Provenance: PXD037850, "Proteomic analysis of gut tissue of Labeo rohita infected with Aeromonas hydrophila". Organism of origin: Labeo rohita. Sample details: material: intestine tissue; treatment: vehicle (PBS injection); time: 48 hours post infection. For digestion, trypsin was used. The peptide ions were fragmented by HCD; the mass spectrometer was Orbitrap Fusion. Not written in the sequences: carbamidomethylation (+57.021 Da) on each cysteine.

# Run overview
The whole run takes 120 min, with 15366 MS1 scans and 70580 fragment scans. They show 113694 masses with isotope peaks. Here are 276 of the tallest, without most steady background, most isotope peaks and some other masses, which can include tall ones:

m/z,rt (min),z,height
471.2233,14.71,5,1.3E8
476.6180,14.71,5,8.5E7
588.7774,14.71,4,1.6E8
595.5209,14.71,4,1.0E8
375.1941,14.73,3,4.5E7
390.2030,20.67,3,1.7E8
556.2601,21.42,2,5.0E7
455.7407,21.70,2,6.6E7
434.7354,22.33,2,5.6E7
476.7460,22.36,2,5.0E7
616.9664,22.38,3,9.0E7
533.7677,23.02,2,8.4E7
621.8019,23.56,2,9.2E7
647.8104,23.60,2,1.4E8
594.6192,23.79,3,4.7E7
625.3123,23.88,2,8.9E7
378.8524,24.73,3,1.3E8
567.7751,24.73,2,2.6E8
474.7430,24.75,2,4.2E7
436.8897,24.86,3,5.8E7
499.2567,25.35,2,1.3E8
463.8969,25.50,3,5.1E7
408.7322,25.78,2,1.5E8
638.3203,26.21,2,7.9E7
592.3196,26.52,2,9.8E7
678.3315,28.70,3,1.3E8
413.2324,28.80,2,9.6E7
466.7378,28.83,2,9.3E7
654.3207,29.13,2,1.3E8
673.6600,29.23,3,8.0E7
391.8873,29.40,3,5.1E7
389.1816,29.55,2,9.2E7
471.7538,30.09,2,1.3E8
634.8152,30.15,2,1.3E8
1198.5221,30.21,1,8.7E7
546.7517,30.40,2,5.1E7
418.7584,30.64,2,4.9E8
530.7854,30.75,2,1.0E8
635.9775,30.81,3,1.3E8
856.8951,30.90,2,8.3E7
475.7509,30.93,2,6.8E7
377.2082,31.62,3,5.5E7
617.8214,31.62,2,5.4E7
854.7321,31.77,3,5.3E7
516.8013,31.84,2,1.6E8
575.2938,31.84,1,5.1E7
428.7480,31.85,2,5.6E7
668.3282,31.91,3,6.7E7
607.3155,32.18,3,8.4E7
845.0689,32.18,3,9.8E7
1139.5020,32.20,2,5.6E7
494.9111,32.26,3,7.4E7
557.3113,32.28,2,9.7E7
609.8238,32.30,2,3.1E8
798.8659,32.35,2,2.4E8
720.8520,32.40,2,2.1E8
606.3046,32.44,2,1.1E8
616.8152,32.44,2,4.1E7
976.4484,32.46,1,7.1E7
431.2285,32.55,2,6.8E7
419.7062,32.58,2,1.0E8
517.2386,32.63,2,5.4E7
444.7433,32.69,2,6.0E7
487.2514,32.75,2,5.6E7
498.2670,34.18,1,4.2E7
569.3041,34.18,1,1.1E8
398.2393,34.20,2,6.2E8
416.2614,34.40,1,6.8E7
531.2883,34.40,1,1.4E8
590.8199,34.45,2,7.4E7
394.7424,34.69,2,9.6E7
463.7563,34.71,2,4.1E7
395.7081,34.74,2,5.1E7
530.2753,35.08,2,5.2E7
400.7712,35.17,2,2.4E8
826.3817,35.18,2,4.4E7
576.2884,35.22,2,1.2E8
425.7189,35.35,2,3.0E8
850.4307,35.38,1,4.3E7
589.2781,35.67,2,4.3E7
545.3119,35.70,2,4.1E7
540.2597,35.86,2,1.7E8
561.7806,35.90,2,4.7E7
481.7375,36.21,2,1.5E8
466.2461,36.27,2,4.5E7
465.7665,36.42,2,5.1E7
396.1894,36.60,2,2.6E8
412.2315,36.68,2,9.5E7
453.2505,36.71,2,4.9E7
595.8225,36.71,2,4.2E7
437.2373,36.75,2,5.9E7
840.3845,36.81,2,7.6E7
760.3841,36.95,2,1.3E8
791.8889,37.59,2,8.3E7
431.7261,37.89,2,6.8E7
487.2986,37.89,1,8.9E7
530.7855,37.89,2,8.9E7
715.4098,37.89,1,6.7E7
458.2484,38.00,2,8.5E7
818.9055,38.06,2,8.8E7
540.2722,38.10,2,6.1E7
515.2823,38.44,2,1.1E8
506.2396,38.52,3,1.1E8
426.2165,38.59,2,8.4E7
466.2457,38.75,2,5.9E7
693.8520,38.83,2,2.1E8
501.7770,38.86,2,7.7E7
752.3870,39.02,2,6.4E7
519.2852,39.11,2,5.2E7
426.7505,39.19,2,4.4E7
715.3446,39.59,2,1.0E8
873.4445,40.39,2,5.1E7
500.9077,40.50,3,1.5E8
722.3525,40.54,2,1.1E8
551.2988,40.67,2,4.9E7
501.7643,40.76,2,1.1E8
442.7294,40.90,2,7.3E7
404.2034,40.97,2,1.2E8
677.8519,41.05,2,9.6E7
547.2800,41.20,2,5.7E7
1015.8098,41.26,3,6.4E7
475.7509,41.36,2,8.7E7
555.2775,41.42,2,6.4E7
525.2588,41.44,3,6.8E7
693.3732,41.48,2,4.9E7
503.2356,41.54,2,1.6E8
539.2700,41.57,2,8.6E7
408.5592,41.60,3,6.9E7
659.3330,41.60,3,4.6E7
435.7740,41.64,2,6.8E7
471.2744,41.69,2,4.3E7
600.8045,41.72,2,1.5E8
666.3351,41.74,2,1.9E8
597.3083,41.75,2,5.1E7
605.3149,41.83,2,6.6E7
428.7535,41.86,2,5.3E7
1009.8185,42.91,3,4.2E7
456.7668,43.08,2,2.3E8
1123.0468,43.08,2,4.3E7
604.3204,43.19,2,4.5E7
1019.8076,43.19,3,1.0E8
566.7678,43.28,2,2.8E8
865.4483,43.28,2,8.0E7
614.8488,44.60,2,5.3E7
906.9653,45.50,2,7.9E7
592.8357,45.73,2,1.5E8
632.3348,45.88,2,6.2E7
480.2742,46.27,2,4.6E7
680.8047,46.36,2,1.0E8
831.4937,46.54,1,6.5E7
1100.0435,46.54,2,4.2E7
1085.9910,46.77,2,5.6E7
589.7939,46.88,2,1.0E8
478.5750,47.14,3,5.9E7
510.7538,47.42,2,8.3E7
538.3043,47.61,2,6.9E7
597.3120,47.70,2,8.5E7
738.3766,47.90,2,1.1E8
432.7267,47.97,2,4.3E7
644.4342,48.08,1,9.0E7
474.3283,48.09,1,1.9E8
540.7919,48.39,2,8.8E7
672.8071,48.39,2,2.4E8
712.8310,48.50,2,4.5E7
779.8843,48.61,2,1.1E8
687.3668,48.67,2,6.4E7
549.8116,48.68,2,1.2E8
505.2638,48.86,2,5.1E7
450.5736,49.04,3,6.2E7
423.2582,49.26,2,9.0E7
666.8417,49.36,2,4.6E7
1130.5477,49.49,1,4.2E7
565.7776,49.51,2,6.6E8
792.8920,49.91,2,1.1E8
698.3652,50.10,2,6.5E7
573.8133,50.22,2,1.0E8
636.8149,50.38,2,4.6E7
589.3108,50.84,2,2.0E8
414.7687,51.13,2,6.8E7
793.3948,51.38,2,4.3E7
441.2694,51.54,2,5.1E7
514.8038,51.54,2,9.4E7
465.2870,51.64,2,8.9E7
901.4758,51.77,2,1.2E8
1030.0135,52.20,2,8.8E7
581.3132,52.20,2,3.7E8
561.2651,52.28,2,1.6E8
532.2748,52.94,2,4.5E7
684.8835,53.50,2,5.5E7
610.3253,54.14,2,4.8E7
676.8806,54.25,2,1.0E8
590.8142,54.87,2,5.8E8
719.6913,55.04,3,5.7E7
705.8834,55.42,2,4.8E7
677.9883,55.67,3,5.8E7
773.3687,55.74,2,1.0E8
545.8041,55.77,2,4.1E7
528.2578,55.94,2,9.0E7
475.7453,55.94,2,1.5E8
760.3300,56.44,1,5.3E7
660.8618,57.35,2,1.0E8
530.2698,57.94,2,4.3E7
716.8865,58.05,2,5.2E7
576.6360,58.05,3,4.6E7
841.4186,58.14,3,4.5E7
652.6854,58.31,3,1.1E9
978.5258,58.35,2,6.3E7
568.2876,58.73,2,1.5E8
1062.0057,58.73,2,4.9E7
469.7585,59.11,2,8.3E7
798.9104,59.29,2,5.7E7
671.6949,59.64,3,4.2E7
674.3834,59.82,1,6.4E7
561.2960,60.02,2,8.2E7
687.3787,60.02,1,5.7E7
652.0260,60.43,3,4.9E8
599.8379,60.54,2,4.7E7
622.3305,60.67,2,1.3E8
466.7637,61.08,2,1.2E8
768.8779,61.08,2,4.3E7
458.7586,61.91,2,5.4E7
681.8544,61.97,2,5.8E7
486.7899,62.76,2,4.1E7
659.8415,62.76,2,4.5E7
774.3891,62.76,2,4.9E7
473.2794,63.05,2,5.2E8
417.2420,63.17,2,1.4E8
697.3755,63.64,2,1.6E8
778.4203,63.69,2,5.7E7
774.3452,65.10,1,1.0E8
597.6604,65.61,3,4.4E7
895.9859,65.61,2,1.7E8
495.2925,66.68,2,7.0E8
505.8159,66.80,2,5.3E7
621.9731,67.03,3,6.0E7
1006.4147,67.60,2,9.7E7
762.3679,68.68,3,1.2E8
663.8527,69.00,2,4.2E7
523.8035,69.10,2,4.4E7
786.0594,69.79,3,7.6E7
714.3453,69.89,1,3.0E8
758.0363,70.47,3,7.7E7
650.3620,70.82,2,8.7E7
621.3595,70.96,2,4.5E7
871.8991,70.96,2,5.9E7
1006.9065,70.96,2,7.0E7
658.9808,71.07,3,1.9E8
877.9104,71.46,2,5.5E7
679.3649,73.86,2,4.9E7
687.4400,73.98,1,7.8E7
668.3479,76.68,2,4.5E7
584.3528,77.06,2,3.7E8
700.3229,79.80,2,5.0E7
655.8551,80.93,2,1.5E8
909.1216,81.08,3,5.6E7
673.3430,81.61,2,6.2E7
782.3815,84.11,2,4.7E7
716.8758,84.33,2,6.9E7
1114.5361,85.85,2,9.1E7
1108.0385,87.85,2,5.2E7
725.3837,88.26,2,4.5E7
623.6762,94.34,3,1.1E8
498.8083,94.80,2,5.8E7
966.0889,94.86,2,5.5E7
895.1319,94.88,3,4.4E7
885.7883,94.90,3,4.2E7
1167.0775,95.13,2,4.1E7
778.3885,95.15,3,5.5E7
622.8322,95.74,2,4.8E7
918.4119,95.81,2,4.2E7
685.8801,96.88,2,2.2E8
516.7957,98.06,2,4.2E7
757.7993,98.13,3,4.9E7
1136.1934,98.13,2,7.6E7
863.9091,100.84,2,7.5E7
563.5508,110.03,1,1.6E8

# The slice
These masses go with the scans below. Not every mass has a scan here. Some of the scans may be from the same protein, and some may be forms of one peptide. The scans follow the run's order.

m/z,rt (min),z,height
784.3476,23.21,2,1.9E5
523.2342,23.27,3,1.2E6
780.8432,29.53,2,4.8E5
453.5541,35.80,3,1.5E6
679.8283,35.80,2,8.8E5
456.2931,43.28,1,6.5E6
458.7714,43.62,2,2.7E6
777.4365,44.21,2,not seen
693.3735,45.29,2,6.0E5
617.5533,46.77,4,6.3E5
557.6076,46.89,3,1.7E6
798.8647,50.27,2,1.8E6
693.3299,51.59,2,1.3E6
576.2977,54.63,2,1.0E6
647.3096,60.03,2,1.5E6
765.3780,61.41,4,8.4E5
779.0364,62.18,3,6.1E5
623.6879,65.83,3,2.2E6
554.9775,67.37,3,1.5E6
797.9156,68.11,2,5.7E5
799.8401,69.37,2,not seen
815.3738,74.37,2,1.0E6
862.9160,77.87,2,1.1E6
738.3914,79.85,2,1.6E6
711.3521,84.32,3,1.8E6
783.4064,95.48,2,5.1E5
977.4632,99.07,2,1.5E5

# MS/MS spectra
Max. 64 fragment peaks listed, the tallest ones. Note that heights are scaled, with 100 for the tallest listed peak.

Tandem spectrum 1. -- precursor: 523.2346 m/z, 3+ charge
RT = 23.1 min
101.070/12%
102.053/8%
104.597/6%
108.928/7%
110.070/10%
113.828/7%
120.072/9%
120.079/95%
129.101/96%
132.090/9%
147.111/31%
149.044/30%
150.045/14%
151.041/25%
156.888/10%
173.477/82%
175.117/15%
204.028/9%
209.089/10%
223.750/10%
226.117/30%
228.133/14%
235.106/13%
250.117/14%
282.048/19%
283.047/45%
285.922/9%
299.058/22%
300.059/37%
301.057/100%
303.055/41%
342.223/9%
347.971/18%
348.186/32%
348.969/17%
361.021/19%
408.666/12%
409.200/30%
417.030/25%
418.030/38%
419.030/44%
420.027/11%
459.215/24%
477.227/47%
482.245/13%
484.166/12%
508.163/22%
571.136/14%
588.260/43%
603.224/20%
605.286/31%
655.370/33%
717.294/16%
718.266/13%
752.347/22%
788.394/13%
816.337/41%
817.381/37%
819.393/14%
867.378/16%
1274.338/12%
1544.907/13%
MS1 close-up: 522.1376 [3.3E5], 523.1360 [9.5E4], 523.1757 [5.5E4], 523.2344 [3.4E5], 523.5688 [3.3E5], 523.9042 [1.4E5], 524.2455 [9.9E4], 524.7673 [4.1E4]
Suggested sequence: VNKDDEDFQESNK (confidence 0.99)
Protein: ferroxidase (ROHU_006100, A0A498MX98)
Identified fragments: 147.111 -> y1, 348.186 -> y3, 477.227 -> y4, 605.286 -> y5, 752.347 -> y6, 867.378 -> y7, 816.337 -> b7, 408.666 -> b7²⁺, 129.101 -> y1-H2O, 459.215 -> y4-H2O, 588.260 -> y5-NH3, 101.070 -> imm(Q), 102.053 -> imm(E), 120.079 -> imm(F)

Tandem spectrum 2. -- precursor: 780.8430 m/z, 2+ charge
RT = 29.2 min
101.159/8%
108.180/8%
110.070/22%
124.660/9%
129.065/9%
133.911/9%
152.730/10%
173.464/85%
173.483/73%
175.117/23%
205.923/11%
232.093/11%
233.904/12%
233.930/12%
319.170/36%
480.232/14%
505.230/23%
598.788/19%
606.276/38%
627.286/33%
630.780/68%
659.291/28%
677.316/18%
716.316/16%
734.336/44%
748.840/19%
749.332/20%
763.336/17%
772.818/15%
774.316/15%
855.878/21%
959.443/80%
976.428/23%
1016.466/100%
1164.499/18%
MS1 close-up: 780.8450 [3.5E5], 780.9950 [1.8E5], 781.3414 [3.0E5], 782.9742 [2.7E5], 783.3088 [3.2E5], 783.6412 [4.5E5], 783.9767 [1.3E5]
Suggested sequence: unknown

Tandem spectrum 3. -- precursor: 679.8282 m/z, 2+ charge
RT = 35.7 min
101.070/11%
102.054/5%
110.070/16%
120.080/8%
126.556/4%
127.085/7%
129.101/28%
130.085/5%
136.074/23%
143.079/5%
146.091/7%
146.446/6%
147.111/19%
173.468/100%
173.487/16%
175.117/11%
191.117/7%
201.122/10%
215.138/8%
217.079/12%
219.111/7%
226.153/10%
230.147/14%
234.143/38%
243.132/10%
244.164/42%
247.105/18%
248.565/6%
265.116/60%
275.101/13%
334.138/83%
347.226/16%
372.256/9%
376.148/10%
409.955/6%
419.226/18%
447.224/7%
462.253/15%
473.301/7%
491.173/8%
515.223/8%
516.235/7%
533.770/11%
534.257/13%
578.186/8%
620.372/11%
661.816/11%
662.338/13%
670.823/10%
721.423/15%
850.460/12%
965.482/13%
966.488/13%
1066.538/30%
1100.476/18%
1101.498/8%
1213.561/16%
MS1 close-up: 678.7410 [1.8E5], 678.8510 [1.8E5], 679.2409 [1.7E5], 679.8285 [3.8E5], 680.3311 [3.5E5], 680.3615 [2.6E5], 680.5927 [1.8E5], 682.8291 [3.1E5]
Suggested sequence: EYTDETFTKPK (confidence 0.99)
Protein: ferroxidase (ROHU_006100, A0A498MX98)
Identified fragments: 147.111 -> y1, 244.164 -> y2, 372.256 -> y3, 473.301 -> y4, 620.372 -> y5, 721.423 -> y6, 850.460 -> y7, 965.482 -> y8, 1066.538 -> y9, 533.770 -> y9²⁺, 129.101 -> y1-H2O, 130.085 -> y1-NH3, 226.153 -> y2-H2O, 275.101 -> b2-H2O, 376.148 -> b3-H2O, 491.173 -> b4-H2O, 102.054 -> a1, 265.116 -> a2, 670.823 -> prec-H2O²⁺, 120.080 -> imm(F), 136.074 -> imm(Y), 966.488 -> y8 isotope

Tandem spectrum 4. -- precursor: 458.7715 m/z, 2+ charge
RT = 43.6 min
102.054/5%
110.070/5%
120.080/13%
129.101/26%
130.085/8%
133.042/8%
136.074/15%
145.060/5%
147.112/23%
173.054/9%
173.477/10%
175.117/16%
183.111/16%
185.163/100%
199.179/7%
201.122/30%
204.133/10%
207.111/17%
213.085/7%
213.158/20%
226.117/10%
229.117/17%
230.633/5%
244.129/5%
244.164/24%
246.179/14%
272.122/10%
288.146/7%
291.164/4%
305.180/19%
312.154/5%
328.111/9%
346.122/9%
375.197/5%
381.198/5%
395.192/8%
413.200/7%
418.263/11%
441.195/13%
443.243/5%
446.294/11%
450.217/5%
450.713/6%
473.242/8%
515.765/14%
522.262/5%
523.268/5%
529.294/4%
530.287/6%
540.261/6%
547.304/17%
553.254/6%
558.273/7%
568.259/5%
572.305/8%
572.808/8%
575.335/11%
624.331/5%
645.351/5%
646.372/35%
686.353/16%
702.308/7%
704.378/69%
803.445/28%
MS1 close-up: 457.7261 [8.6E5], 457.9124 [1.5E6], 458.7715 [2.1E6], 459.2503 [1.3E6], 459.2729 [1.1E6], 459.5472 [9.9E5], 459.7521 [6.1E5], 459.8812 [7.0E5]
Suggested sequence: LVEESLVK (confidence 0.99)
Protein: Catenin alpha-1 (H4Q32_021088, A0ABQ8M2X5)
Identified fragments: 147.112 -> y1, 246.179 -> y2, 446.294 -> y4, 575.335 -> y5, 704.378 -> y6, 803.445 -> y7, 213.158 -> b2, 558.273 -> b5, 129.101 -> y1-H2O, 130.085 -> y1-NH3, 540.261 -> b5-H2O, 185.163 -> a2, 328.111 -> int. EES-H2O, 346.122 -> int. EES, 102.054 -> imm(E)
Probably co-isolated: DGVVEITGK (2+), giving 173.054 -> b2, 204.133 -> y2, 272.122 -> b3, 305.180 -> y3, 418.263 -> y4, 547.304 -> y5, 646.372 -> y6

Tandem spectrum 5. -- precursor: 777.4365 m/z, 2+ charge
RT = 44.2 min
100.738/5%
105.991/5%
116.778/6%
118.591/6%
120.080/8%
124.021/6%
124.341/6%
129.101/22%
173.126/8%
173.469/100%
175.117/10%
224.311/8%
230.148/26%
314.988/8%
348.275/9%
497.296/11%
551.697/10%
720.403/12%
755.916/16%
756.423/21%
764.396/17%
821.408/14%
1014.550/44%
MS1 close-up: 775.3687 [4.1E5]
Suggested sequence: KTASALEPIPGGEKR (confidence 0.45)
Protein: Histone acetyltransferase (H4Q32_006309, A0ABQ8LR95), if the peptide is right
Identified fragments: 175.117 -> y1, 756.423 -> y7, 230.148 -> b2

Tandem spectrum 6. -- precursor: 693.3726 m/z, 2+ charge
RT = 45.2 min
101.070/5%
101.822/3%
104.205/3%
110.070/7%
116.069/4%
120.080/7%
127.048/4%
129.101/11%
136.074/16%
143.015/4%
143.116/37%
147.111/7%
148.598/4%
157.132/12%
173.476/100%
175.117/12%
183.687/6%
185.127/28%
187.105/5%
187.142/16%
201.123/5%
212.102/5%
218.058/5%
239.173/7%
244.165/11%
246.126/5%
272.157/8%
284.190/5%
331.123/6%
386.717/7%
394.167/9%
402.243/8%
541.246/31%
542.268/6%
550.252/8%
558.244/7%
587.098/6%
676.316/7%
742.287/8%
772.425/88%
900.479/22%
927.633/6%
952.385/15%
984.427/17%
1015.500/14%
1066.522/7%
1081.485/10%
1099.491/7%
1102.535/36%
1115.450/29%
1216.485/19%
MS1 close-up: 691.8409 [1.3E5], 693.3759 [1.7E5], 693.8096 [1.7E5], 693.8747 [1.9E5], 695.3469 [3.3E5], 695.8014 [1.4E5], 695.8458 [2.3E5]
Suggested sequence: LAVSDQPSSVQVR (confidence 0.99)
Protein: Extended synaptotagmin-2 (H4Q32_004402, A0ABQ8MY89)
Identified fragments: 175.117 -> y1, 402.243 -> y3, 772.425 -> y7, 386.717 -> y7²⁺, 900.479 -> y8, 1015.500 -> y9, 1102.535 -> y10, 185.127 -> b2, 284.190 -> b3, 157.132 -> a2, 331.123 -> int. SDQ, 101.070 -> imm(Q)

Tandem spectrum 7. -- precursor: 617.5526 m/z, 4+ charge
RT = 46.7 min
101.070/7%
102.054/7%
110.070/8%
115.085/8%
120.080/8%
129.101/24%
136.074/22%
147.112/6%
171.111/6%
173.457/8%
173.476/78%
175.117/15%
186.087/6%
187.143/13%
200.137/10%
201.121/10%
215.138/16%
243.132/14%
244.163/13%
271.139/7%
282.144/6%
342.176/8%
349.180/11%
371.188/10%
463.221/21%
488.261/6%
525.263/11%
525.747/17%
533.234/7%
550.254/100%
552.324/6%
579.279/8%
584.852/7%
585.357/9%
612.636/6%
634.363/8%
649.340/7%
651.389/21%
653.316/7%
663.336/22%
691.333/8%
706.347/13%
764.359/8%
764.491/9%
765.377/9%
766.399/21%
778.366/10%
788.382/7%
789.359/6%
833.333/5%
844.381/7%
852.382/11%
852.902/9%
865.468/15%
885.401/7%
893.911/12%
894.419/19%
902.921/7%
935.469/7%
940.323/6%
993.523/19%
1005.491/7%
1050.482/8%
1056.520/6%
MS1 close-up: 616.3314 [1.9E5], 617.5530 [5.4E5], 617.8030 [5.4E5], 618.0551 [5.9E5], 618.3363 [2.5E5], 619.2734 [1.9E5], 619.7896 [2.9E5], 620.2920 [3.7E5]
Suggested sequence: QGRPIVICDKEDYETISNSSR (confidence 0.99)
Protein: glutamine--fructose-6-phosphate transaminase (isomerizing) (ROHU_029472, A0A498LN13)
Identified fragments: 175.117 -> y1, 349.180 -> y3, 463.221 -> y4, 550.254 -> y5, 663.336 -> y6, 186.087 -> b2, 552.324 -> b5, 651.389 -> b6, 706.347 -> b12²⁺, 902.921 -> b15²⁺, 634.363 -> b6-NH3, 893.911 -> b15-H2O²⁺, 101.070 -> a1, 102.054 -> imm(E), 136.074 -> imm(Y), 894.419 -> b15-H2O²⁺ isotope

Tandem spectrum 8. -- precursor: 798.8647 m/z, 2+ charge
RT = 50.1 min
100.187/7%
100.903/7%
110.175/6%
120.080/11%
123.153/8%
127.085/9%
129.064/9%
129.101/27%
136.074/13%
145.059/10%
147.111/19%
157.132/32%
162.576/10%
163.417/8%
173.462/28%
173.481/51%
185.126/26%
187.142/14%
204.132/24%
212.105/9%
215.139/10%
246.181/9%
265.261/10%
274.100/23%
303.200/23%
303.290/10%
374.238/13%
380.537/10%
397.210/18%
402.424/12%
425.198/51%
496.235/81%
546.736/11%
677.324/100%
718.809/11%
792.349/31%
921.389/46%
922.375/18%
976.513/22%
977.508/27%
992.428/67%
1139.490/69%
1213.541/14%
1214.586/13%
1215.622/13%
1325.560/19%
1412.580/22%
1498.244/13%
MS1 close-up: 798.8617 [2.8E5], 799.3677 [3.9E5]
Suggested sequence: LASGEFAEDPCSSVK (confidence 0.99)
Protein: Catenin alpha-1 (H4Q32_021088, A0ABQ8M2X5)
Identified fragments: 147.111 -> y1, 246.181 -> y2, 677.324 -> y6, 792.349 -> y7, 921.389 -> y8, 992.428 -> y9, 1139.490 -> y10, 1325.560 -> y12, 1412.580 -> y13, 185.126 -> b2, 129.101 -> y1-H2O, 157.132 -> a2, 145.059 -> int. SG, 274.100 -> int. SGE, 120.080 -> imm(F)

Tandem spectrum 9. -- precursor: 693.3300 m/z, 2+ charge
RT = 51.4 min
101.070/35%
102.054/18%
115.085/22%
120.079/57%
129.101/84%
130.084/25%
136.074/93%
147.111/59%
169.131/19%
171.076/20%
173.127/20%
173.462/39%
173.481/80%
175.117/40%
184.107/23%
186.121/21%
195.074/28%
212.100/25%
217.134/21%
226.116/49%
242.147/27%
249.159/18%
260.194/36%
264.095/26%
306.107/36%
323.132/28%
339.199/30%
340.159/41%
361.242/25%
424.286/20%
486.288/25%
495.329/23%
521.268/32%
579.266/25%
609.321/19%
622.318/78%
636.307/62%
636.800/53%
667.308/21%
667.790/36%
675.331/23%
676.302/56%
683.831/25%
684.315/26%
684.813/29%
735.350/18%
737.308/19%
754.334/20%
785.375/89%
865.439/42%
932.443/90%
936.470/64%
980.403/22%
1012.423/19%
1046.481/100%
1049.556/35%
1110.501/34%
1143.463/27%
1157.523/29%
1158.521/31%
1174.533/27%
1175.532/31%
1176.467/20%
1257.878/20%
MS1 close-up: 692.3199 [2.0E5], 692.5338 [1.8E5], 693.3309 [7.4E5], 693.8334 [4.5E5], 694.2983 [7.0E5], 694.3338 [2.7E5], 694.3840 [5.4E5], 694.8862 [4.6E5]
Suggested sequence: NPQNFYTCTLK (confidence 0.99)
Protein: SLAM family member 7-like isoform X1 (ROHU_028795, A0A498M382)
Identified fragments: 147.111 -> y1, 260.194 -> y2, 361.242 -> y3, 521.268 -> y4, 622.318 -> y5, 785.375 -> y6, 932.443 -> y7, 1046.481 -> y8, 1174.533 -> y9, 636.307 -> y10²⁺, 212.100 -> b2, 340.159 -> b3, 129.101 -> y1-H2O, 130.084 -> y1-NH3, 1157.523 -> y9-NH3, 579.266 -> y9-NH3²⁺, 195.074 -> b2-NH3, 323.132 -> b3-NH3, 184.107 -> a2, 684.315 -> prec-H2O²⁺, 684.813 -> prec-NH3²⁺, 226.116 -> int. PQ, 101.070 -> imm(Q), 120.079 -> imm(F), 136.074 -> imm(Y), 1158.521 -> y9-NH3 isotope, 1175.532 -> y9 isotope

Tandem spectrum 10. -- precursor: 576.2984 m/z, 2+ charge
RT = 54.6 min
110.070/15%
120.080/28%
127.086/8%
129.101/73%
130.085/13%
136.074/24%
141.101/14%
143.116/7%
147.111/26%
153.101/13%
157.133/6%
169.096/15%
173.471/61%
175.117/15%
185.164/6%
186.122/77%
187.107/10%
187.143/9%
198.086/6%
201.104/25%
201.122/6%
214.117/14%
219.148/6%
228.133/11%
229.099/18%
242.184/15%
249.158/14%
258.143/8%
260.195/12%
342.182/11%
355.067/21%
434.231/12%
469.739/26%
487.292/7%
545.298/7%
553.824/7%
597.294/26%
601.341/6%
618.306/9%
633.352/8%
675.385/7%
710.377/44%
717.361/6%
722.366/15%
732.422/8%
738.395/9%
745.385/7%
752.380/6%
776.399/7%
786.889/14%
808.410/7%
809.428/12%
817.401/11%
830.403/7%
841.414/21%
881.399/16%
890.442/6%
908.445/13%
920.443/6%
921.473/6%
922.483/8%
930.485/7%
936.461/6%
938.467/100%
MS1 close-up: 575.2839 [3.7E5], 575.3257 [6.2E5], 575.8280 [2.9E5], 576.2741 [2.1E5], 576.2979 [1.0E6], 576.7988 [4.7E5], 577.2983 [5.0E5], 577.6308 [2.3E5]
Suggested sequence: NVPMLYTASR (confidence 0.99)
Protein: Catenin alpha-1 (H4Q32_021088, A0ABQ8M2X5)
Identified fragments: 175.117 -> y1, 434.231 -> y4, 597.294 -> y5, 710.377 -> y6, 841.414 -> y7, 938.467 -> y8, 469.739 -> y8²⁺, 214.117 -> b2, 890.442 -> b8, 186.122 -> a2, 342.182 -> int. PML, 136.074 -> imm(Y)

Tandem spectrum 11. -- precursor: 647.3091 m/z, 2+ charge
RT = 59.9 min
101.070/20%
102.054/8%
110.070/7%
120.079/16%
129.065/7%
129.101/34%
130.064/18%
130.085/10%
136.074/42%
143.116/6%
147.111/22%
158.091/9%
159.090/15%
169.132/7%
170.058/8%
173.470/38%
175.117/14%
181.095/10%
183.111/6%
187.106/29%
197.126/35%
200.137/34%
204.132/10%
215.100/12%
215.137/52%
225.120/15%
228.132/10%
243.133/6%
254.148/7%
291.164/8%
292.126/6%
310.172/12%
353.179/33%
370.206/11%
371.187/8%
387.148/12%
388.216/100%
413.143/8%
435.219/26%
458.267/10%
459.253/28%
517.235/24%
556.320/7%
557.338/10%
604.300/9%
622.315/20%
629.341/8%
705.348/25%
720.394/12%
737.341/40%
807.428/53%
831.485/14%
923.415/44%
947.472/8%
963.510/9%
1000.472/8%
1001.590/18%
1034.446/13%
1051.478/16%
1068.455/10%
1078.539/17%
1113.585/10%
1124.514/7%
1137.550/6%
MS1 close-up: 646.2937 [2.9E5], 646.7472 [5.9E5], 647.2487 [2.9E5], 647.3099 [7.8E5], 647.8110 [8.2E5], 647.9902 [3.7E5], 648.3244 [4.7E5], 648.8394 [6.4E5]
Suggested sequence: EIQWDYAPSGK (confidence 0.99)
Protein: ferroxidase (ROHU_006100, A0A498MX98)
Identified fragments: 147.111 -> y1, 204.132 -> y2, 291.164 -> y3, 388.216 -> y4, 459.253 -> y5, 622.315 -> y6, 737.341 -> y7, 923.415 -> y8, 1051.478 -> y9, 243.133 -> b2, 371.187 -> b3, 129.101 -> y1-H2O, 130.085 -> y1-NH3, 187.106 -> y2-NH3, 370.206 -> y4-H2O, 604.300 -> y6-H2O, 1034.446 -> y9-NH3, 517.235 -> y9-H2O²⁺, 225.120 -> b2-H2O, 353.179 -> b3-H2O, 102.054 -> a1, 215.137 -> a2, 101.070 -> imm(Q), 136.074 -> imm(Y), 159.090 -> imm(W)

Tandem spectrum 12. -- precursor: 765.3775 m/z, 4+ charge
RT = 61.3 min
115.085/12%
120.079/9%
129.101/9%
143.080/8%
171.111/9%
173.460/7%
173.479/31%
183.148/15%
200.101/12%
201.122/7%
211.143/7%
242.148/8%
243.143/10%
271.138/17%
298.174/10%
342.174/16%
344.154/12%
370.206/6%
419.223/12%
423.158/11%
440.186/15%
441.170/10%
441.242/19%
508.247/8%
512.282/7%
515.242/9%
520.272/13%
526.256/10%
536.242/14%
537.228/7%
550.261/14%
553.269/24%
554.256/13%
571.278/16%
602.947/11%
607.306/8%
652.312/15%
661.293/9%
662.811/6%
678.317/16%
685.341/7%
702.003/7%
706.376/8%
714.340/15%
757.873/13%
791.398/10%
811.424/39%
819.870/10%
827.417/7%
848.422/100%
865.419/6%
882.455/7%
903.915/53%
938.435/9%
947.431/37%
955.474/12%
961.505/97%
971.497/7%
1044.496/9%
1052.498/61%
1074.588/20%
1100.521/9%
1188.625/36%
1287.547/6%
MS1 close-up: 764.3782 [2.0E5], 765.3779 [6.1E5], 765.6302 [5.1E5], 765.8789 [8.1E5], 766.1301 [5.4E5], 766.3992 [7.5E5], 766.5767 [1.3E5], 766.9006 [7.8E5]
Suggested sequence: AAGAAVASDLQPLSPAAQDSHGHAEVSPFEK (confidence 0.99)
Protein: NADH dehydrogenase [ubiquinone] 1 beta subcomplex subunit 11, mitochondrial (H4Q32_007533, A0ABQ8MGS5)
Identified fragments: 520.272 -> y4, 607.306 -> y5, 706.376 -> y6, 1100.521 -> y10, 662.811 -> y12²⁺, 819.870 -> y15²⁺, 903.915 -> y17²⁺, 602.947 -> y17³⁺, 947.431 -> y18²⁺, 1052.498 -> y20²⁺, 702.003 -> y20³⁺, 143.080 -> b2, 200.101 -> b3, 271.138 -> b4, 342.174 -> b5, 441.242 -> b6, 512.282 -> b7, 714.340 -> b9, 827.417 -> b10, 955.474 -> b11, 129.101 -> y1-H2O, 938.435 -> y18-H2O²⁺, 115.085 -> a2, 243.143 -> a4, 242.148 -> int. AAV, 298.174 -> int. PLS, 120.079 -> imm(F)

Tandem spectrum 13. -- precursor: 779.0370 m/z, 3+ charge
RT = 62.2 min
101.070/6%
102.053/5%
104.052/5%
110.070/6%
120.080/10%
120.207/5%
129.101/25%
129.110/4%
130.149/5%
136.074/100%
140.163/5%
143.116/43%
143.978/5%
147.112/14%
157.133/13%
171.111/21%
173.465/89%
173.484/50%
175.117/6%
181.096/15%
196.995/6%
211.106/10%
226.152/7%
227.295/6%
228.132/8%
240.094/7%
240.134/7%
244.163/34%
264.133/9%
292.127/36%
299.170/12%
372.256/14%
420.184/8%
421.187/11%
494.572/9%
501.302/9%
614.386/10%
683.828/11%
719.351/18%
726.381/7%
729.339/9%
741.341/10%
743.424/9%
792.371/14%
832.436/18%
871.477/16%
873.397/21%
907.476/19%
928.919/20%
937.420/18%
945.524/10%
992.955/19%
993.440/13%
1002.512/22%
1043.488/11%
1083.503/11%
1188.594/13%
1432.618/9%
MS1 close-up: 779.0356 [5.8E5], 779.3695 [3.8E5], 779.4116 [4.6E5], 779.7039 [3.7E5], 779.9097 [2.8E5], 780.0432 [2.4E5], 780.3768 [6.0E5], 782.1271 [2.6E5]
Suggested sequence: AVYQQYTDSNYMQEIEKPK (confidence 0.99)
Protein: ferroxidase (ROHU_006100, A0A498MX98)
Identified fragments: 147.112 -> y1, 244.163 -> y2, 372.256 -> y3, 501.302 -> y4, 614.386 -> y5, 743.424 -> y6, 871.477 -> y7, 1002.512 -> y8, 683.828 -> y11²⁺, 741.341 -> y12²⁺, 873.397 -> y14²⁺, 937.420 -> y15²⁺, 171.111 -> b2, 129.101 -> y1-H2O, 226.152 -> y2-H2O, 928.919 -> y15-NH3²⁺, 992.955 -> y16-NH3²⁺, 143.116 -> a2, 264.133 -> int. YQ-CO, 292.127 -> int. YQ, 420.184 -> int. YQQ, 101.070 -> imm(Q), 102.053 -> imm(E), 104.052 -> imm(M), 136.074 -> imm(Y)

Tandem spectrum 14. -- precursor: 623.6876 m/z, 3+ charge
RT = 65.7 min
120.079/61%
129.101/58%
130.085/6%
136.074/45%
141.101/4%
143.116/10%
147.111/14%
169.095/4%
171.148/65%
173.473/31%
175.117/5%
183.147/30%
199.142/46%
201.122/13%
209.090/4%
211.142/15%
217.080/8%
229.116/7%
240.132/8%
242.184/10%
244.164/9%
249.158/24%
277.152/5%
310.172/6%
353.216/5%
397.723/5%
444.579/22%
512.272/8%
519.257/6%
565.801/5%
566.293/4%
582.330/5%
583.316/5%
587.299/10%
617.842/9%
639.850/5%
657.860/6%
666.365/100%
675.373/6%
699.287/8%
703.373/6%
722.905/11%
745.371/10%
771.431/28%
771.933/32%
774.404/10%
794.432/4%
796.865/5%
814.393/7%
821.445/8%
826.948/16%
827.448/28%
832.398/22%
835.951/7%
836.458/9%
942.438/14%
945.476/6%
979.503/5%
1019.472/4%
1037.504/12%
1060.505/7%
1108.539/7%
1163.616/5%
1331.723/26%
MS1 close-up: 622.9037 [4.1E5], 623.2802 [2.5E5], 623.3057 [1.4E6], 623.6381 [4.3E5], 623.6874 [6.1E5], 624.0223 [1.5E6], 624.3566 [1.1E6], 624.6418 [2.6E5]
Suggested sequence: VVEPLPAALVRPDTTYK (confidence 0.99)
Protein: ferroxidase (ROHU_006100, A0A498MX98)
Identified fragments: 147.111 -> y1, 310.172 -> y2, 512.272 -> y4, 979.503 -> y8, 617.842 -> y11²⁺, 1331.723 -> y12, 666.365 -> y12²⁺, 722.905 -> y13²⁺, 771.431 -> y14²⁺, 835.951 -> y15²⁺, 199.142 -> b2, 129.101 -> y1-H2O, 130.085 -> y1-NH3, 826.948 -> y15-H2O²⁺, 827.448 -> y15-NH3²⁺, 771.933 -> b15-NH3²⁺, 171.148 -> a2, 141.101 -> int. PA-CO, 169.095 -> int. PA, 183.147 -> int. PL-CO, 201.122 -> int. VE-CO, 211.142 -> int. PL, 217.080 -> int. DT, 229.116 -> int. VE, 240.132 -> int. PAA, 353.216 -> int. LPAA, 136.074 -> imm(Y), 836.458 -> y15²⁺ isotope

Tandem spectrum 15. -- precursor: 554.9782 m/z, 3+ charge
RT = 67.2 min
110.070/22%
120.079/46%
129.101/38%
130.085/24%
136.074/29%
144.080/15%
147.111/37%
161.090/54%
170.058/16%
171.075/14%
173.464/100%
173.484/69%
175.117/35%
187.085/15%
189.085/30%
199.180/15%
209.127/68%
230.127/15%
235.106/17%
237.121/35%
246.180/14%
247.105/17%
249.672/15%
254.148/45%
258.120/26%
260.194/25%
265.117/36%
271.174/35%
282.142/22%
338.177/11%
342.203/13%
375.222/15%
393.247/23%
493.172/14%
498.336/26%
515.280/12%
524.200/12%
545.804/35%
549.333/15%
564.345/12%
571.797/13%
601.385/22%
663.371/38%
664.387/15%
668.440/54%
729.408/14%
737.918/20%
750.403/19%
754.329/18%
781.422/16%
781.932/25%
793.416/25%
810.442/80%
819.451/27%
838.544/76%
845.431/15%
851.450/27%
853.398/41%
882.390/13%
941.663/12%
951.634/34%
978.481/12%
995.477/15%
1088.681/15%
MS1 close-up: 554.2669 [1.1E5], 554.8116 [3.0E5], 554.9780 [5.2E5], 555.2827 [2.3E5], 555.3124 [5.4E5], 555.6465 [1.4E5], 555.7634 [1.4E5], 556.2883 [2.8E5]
Suggested sequence: TSEEQHLGILGPIIR (confidence 0.99)
Protein: ferroxidase (ROHU_006100, A0A498MX98)
Identified fragments: 175.117 -> y1, 498.336 -> y4, 249.672 -> y4²⁺, 668.440 -> y6, 838.544 -> y8, 951.634 -> y9, 1088.681 -> y10, 737.918 -> y13²⁺, 189.085 -> b2, 882.390 -> b8, 995.477 -> b9, 271.174 -> y2-NH3, 664.387 -> y12-H2O²⁺, 729.408 -> y13-NH3²⁺, 171.075 -> b2-H2O, 161.090 -> a2, 110.070 -> imm(H)

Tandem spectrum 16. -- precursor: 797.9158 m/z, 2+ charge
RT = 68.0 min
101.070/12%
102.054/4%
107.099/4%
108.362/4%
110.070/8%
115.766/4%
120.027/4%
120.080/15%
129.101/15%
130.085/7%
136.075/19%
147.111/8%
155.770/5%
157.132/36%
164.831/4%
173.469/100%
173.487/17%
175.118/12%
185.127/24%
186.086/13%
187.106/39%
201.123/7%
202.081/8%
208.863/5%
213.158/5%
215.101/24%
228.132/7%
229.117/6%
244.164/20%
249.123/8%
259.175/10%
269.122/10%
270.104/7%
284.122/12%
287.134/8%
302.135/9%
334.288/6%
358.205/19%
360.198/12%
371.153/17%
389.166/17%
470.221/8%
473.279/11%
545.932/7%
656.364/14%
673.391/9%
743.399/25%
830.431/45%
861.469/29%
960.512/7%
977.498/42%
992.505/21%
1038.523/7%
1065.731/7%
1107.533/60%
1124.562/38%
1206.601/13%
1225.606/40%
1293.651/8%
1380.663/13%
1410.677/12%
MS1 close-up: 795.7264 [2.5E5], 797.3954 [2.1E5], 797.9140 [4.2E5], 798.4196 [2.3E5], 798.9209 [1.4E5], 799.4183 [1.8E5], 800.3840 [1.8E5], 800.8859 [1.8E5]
Suggested sequence: AIGQTFFSSGLQNPK (confidence 0.99)
Protein: Kinesin KIF25 (ROHU_027242, A0A498MHB2)
Identified fragments: 147.111 -> y1, 244.164 -> y2, 358.205 -> y3, 656.364 -> y6, 743.399 -> y7, 830.431 -> y8, 977.498 -> y9, 1124.562 -> y10, 1225.606 -> y11, 1410.677 -> y13, 185.127 -> b2, 129.101 -> y1-H2O, 130.085 -> y1-NH3, 1107.533 -> y10-NH3, 157.132 -> a2, 186.086 -> int. GQ, 249.123 -> int. TF, 269.122 -> int. GQT-H2O, 287.134 -> int. GQT, 101.070 -> imm(Q), 120.080 -> imm(F)
Probably co-isolated: DVSSVDMSTTVLGQR (2+), giving 175.118 -> y1, 215.101 -> b2, 360.198 -> y3, 389.166 -> b4, 473.279 -> y4, 673.391 -> y6, 861.469 -> y8, 992.505 -> y9, 1206.601 -> y11, 1380.663 -> y13

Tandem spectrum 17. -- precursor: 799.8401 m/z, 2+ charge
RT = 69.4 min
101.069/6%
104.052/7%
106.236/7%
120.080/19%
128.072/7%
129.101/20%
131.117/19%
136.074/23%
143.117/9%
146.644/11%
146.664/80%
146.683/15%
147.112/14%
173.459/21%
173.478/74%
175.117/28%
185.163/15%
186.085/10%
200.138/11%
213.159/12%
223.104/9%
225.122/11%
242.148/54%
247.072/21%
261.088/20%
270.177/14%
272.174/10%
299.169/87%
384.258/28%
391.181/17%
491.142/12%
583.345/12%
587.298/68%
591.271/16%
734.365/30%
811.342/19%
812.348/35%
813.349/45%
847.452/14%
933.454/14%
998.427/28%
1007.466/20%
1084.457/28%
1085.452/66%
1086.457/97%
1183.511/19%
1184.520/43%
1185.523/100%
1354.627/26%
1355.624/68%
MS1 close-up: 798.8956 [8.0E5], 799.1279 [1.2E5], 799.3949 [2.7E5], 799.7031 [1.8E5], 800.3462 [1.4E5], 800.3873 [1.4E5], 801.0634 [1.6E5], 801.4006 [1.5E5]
Suggested sequence: MDEDTCLFPVDEK (confidence 0.90)
Protein: glutamine--fructose-6-phosphate transaminase (isomerizing) (ROHU_029472, A0A498LN13)
Identified fragments: 147.112 -> y1, 391.181 -> y3, 587.298 -> y5, 734.365 -> y6, 847.452 -> y7, 1007.466 -> y8, 247.072 -> b2, 491.142 -> b4, 129.101 -> y1-H2O, 104.052 -> imm(M), 120.080 -> imm(F)

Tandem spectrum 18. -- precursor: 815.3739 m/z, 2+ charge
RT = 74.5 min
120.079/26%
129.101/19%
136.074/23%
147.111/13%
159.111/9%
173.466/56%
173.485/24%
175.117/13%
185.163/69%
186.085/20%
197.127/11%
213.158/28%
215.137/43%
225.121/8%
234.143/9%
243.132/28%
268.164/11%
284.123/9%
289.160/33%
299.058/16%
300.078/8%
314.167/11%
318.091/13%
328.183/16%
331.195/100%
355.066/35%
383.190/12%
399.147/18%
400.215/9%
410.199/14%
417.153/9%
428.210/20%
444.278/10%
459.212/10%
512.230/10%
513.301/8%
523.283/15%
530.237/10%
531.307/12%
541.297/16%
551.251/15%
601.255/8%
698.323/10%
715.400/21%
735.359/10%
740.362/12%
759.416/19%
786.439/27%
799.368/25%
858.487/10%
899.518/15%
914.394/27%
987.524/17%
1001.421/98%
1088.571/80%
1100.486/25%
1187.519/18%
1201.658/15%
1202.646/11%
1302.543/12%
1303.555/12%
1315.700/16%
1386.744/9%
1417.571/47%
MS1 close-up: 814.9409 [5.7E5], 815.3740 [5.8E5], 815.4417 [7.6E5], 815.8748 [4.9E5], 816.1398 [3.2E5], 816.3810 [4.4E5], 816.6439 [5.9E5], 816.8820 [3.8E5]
Suggested sequence: LVDDSVSDTFFDNR (confidence 0.99)
Protein: ferroxidase (ROHU_006100, A0A498MX98)
Identified fragments: 175.117 -> y1, 289.160 -> y2, 551.251 -> y4, 698.323 -> y5, 799.368 -> y6, 914.394 -> y7, 1001.421 -> y8, 1100.486 -> y9, 1187.519 -> y10, 1302.543 -> y11, 1417.571 -> y12, 213.158 -> b2, 328.183 -> b3, 530.237 -> b5, 512.230 -> b5-H2O, 185.163 -> a2, 300.078 -> int. DDS-H2O, 318.091 -> int. DDS, 120.079 -> imm(F), 1303.555 -> y11 isotope
Probably co-isolated: ELANITEVEVSIPSK (2+), giving 147.111 -> y1, 234.143 -> y2, 243.132 -> b2, 314.167 -> b3, 331.195 -> y3, 428.210 -> b4, 444.278 -> y4, 531.307 -> y5, 759.416 -> y7, 858.487 -> y8, 987.524 -> y9, 1088.571 -> y10, 1201.658 -> y11, 1315.700 -> y12

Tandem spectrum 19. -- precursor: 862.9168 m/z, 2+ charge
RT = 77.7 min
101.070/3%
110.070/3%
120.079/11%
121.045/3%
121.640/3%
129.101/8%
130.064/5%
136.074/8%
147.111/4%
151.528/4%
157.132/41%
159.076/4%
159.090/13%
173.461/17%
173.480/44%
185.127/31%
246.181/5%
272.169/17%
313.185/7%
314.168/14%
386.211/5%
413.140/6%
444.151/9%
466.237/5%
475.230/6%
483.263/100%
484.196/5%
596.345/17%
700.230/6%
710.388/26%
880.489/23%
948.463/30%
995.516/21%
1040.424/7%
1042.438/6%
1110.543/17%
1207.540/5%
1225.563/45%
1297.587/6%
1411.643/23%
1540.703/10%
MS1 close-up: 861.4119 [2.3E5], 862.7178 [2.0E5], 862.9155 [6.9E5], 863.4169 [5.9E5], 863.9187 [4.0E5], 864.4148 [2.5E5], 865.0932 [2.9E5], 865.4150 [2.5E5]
Suggested sequence: AIEWDDDGLNIPNPR (confidence 0.99)
Protein: SLAM family member 7-like isoform X1 (ROHU_028795, A0A498M382)
Identified fragments: 272.169 -> y2, 386.211 -> y3, 483.263 -> y4, 596.345 -> y5, 710.388 -> y6, 880.489 -> y8, 995.516 -> y9, 1110.543 -> y10, 1225.563 -> y11, 1411.643 -> y12, 185.127 -> b2, 314.168 -> b3, 466.237 -> y4-NH3, 157.132 -> a2, 159.090 -> imm(W)

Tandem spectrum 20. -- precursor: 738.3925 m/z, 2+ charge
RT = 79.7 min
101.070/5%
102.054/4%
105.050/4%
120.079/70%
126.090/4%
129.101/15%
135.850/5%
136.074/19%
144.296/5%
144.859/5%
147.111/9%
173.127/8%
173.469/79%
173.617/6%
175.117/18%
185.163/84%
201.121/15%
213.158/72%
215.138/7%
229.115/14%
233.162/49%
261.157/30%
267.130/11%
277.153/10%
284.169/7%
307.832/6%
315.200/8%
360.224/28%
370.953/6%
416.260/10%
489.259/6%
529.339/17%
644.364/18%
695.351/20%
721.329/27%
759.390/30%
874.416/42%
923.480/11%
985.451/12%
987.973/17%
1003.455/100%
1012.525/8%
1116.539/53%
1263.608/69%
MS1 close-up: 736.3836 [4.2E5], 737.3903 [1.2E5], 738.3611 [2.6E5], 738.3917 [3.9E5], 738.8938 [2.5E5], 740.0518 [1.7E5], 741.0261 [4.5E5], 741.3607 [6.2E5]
Suggested sequence: VIFLEDDDIAAVR (confidence 0.99)
Protein: glutamine--fructose-6-phosphate transaminase (isomerizing) (ROHU_029472, A0A498LN13)
Identified fragments: 175.117 -> y1, 416.260 -> y4, 529.339 -> y5, 644.364 -> y6, 759.390 -> y7, 874.416 -> y8, 1003.455 -> y9, 1116.539 -> y10, 1263.608 -> y11, 213.158 -> b2, 360.224 -> b3, 985.451 -> y9-H2O, 185.163 -> a2, 201.121 -> int. DI-CO, 229.115 -> int. DI, 233.162 -> int. IF-CO, 261.157 -> int. IF, 102.054 -> imm(E), 120.079 -> imm(F)

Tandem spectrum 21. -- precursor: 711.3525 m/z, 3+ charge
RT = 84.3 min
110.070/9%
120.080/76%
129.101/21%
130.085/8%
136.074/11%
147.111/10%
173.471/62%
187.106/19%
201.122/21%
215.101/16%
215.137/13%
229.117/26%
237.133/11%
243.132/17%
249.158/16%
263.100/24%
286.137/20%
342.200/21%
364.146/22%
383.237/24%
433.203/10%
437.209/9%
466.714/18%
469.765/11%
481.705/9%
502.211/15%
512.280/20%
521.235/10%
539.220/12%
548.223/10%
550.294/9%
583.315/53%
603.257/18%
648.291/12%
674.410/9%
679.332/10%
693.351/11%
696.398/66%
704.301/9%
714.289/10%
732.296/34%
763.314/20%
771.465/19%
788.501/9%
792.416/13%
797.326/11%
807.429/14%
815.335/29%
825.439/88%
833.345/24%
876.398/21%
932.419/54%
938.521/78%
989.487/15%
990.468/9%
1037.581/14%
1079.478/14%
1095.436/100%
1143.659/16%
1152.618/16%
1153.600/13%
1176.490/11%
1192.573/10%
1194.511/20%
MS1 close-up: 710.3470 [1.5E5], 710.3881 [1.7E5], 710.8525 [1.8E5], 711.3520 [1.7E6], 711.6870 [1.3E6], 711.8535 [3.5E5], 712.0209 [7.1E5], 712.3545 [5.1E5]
Suggested sequence: [Acetyl]-SEKDTETFDVLELAEHVK (confidence 0.99)
Protein: FUN14 domain-containing protein 2 (H4Q32_018999, A0ABQ8LK73)
Identified fragments: 147.111 -> y1, 383.237 -> y3, 512.280 -> y4, 583.315 -> y5, 696.398 -> y6, 825.439 -> y7, 938.521 -> y8, 469.765 -> y8²⁺, 1037.581 -> y9, 1152.618 -> y10, 502.211 -> b4, 603.257 -> b5, 732.296 -> b6, 833.345 -> b7, 1095.436 -> b9, 548.223 -> b9²⁺, 1194.511 -> b10, 129.101 -> y1-H2O, 130.085 -> y1-NH3, 807.429 -> y7-H2O, 714.289 -> b6-H2O, 815.335 -> b7-H2O, 481.705 -> b8-H2O²⁺, 539.220 -> b9-H2O²⁺, 1176.490 -> b10-H2O, 704.301 -> a6, 187.106 -> int. DV-CO, 215.101 -> int. DV, 215.137 -> int. LE-CO, 237.133 -> int. HV, 243.132 -> int. LE, 263.100 -> int. FD, 342.200 -> int. VLE, 364.146 -> int. TFD, 437.209 -> int. AEHV, 110.070 -> imm(H), 120.080 -> imm(F)

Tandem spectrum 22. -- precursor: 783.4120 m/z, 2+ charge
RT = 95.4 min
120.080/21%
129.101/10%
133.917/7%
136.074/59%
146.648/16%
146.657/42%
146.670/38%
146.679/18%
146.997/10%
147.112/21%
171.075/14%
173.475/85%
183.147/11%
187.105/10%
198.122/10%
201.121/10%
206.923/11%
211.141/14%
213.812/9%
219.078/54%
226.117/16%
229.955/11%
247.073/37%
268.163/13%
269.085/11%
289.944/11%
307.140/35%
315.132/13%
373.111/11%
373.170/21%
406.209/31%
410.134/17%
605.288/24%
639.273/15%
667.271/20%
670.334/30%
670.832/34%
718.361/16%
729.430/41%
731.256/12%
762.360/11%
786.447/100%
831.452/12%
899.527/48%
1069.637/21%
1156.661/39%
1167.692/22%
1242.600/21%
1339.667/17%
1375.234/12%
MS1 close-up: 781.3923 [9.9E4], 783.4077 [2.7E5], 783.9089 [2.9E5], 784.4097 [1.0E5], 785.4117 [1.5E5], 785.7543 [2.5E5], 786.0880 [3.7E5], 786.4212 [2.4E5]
Suggested sequence: DMYSGLIGPLIVCK (confidence 0.90)
Protein: ferroxidase (ROHU_006100, A0A498MX98)
Identified fragments: 147.112 -> y1, 307.140 -> y2, 406.209 -> y3, 729.430 -> y6, 786.447 -> y7, 899.527 -> y8, 1069.637 -> y10, 1156.661 -> y11, 247.073 -> b2, 410.134 -> b3, 667.271 -> b6, 129.101 -> y1-H2O, 219.078 -> a2, 639.273 -> a6, 183.147 -> int. PL-CO, 211.141 -> int. PL, 268.163 -> int. IGP, 136.074 -> imm(Y)

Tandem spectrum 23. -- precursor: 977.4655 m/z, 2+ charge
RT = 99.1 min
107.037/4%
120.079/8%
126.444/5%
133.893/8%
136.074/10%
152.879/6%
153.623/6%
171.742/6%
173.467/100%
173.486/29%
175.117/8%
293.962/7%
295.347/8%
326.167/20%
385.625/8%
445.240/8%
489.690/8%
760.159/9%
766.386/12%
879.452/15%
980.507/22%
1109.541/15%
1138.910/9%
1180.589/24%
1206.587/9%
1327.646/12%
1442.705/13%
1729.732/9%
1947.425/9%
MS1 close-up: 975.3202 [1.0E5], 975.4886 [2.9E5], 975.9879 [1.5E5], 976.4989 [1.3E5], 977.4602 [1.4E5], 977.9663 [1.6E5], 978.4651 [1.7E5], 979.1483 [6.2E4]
Suggested sequence: GEDPLDFAETIYNNTVR (confidence 0.99)
Protein: Deoxyribonuclease TATDN1 (ROHU_006692, A0A498N0S3)
Identified fragments: 175.117 -> y1, 766.386 -> y6, 879.452 -> y7, 980.507 -> y8, 1109.541 -> y9, 1180.589 -> y10, 1327.646 -> y11, 1442.705 -> y12, 326.167 -> int. DPL, 120.079 -> imm(F), 136.074 -> imm(Y)

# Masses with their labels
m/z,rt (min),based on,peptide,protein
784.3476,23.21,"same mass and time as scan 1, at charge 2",VNKDDEDFQESNK,ferroxidase (A0A498MX98)
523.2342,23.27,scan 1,VNKDDEDFQESNK,ferroxidase (A0A498MX98)
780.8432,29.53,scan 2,unknown,-
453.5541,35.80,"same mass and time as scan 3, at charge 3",EYTDETFTKPK,ferroxidase (A0A498MX98)
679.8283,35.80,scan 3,EYTDETFTKPK,ferroxidase (A0A498MX98)
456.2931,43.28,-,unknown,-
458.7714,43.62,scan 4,LVEESLVK,Catenin alpha-1 (A0ABQ8M2X5)
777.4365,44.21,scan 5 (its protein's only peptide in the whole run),KTASALEPIPGGEKR (only a guess),"Histone acetyltransferase (A0ABQ8LR95), if the peptide is right (rests on one peptide)"
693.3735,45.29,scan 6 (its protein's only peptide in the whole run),LAVSDQPSSVQVR,Extended synaptotagmin-2 (A0ABQ8MY89) (rests on one peptide)
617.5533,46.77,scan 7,QGRPIVICDKEDYETISNSSR,glutamine--fructose-6-phosphate transaminase (isomerizing) (A0A498LN13)
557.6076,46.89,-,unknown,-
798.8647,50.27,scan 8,LASGEFAEDPCSSVK,Catenin alpha-1 (A0ABQ8M2X5)
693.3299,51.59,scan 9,NPQNFYTCTLK,SLAM family member 7-like isoform X1 (A0A498M382)
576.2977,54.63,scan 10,NVPMLYTASR,Catenin alpha-1 (A0ABQ8M2X5)
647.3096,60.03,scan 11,EIQWDYAPSGK,ferroxidase (A0A498MX98)
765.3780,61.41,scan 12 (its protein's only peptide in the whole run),AAGAAVASDLQPLSPAAQDSHGHAEVSPFEK,"NADH dehydrogenase [ubiquinone] 1 beta subcomplex subunit 11, mitochondrial (A0ABQ8MGS5) (rests on one peptide)"
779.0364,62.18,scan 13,AVYQQYTDSNYMQEIEKPK,ferroxidase (A0A498MX98)
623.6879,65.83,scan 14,VVEPLPAALVRPDTTYK,ferroxidase (A0A498MX98)
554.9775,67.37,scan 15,TSEEQHLGILGPIIR,ferroxidase (A0A498MX98)
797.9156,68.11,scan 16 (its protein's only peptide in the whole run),AIGQTFFSSGLQNPK,Kinesin KIF25 (A0A498MHB2) (rests on one peptide)
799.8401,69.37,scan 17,MDEDTCLFPVDEK,glutamine--fructose-6-phosphate transaminase (isomerizing) (A0A498LN13)
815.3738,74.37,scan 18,LVDDSVSDTFFDNR,ferroxidase (A0A498MX98)
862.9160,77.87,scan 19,AIEWDDDGLNIPNPR,SLAM family member 7-like isoform X1 (A0A498M382)
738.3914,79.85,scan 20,VIFLEDDDIAAVR,glutamine--fructose-6-phosphate transaminase (isomerizing) (A0A498LN13)
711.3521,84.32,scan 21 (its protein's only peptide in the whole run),[Acetyl]-SEKDTETFDVLELAEHVK,FUN14 domain-containing protein 2 (A0ABQ8LK73) (rests on one peptide)
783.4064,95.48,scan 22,DMYSGLIGPLIVCK,ferroxidase (A0A498MX98)
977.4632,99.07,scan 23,GEDPLDFAETIYNNTVR,Deoxyribonuclease TATDN1 (A0A498N0S3)

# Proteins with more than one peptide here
- Scans 1, 3, 11, 13, 14, 15, 18 and 22: 8 peptides of ferroxidase (ROHU_006100, A0A498MX98). These scans cover residues 31-41, 73-91, 249-261, 400-413, 441-455, 514-530, 799-809 and 901-914 of its 1087 residues.
- Scans 4, 8 and 10: 3 peptides of Catenin alpha-1 (H4Q32_021088, A0ABQ8M2X5). These scans cover residues 3-17, 53-60 and 114-123 of its 415 residues.
- Scans 7, 17 and 20: 3 peptides of glutamine--fructose-6-phosphate transaminase (isomerizing) (ROHU_029472, A0A498LN13). These scans cover residues 263-275, 295-307 and 635-655 of its 691 residues.
- Scans 9 and 19: 2 peptides of SLAM family member 7-like isoform X1 (ROHU_028795, A0A498M382). These scans cover residues 61-75 and 178-188 of its 264 residues.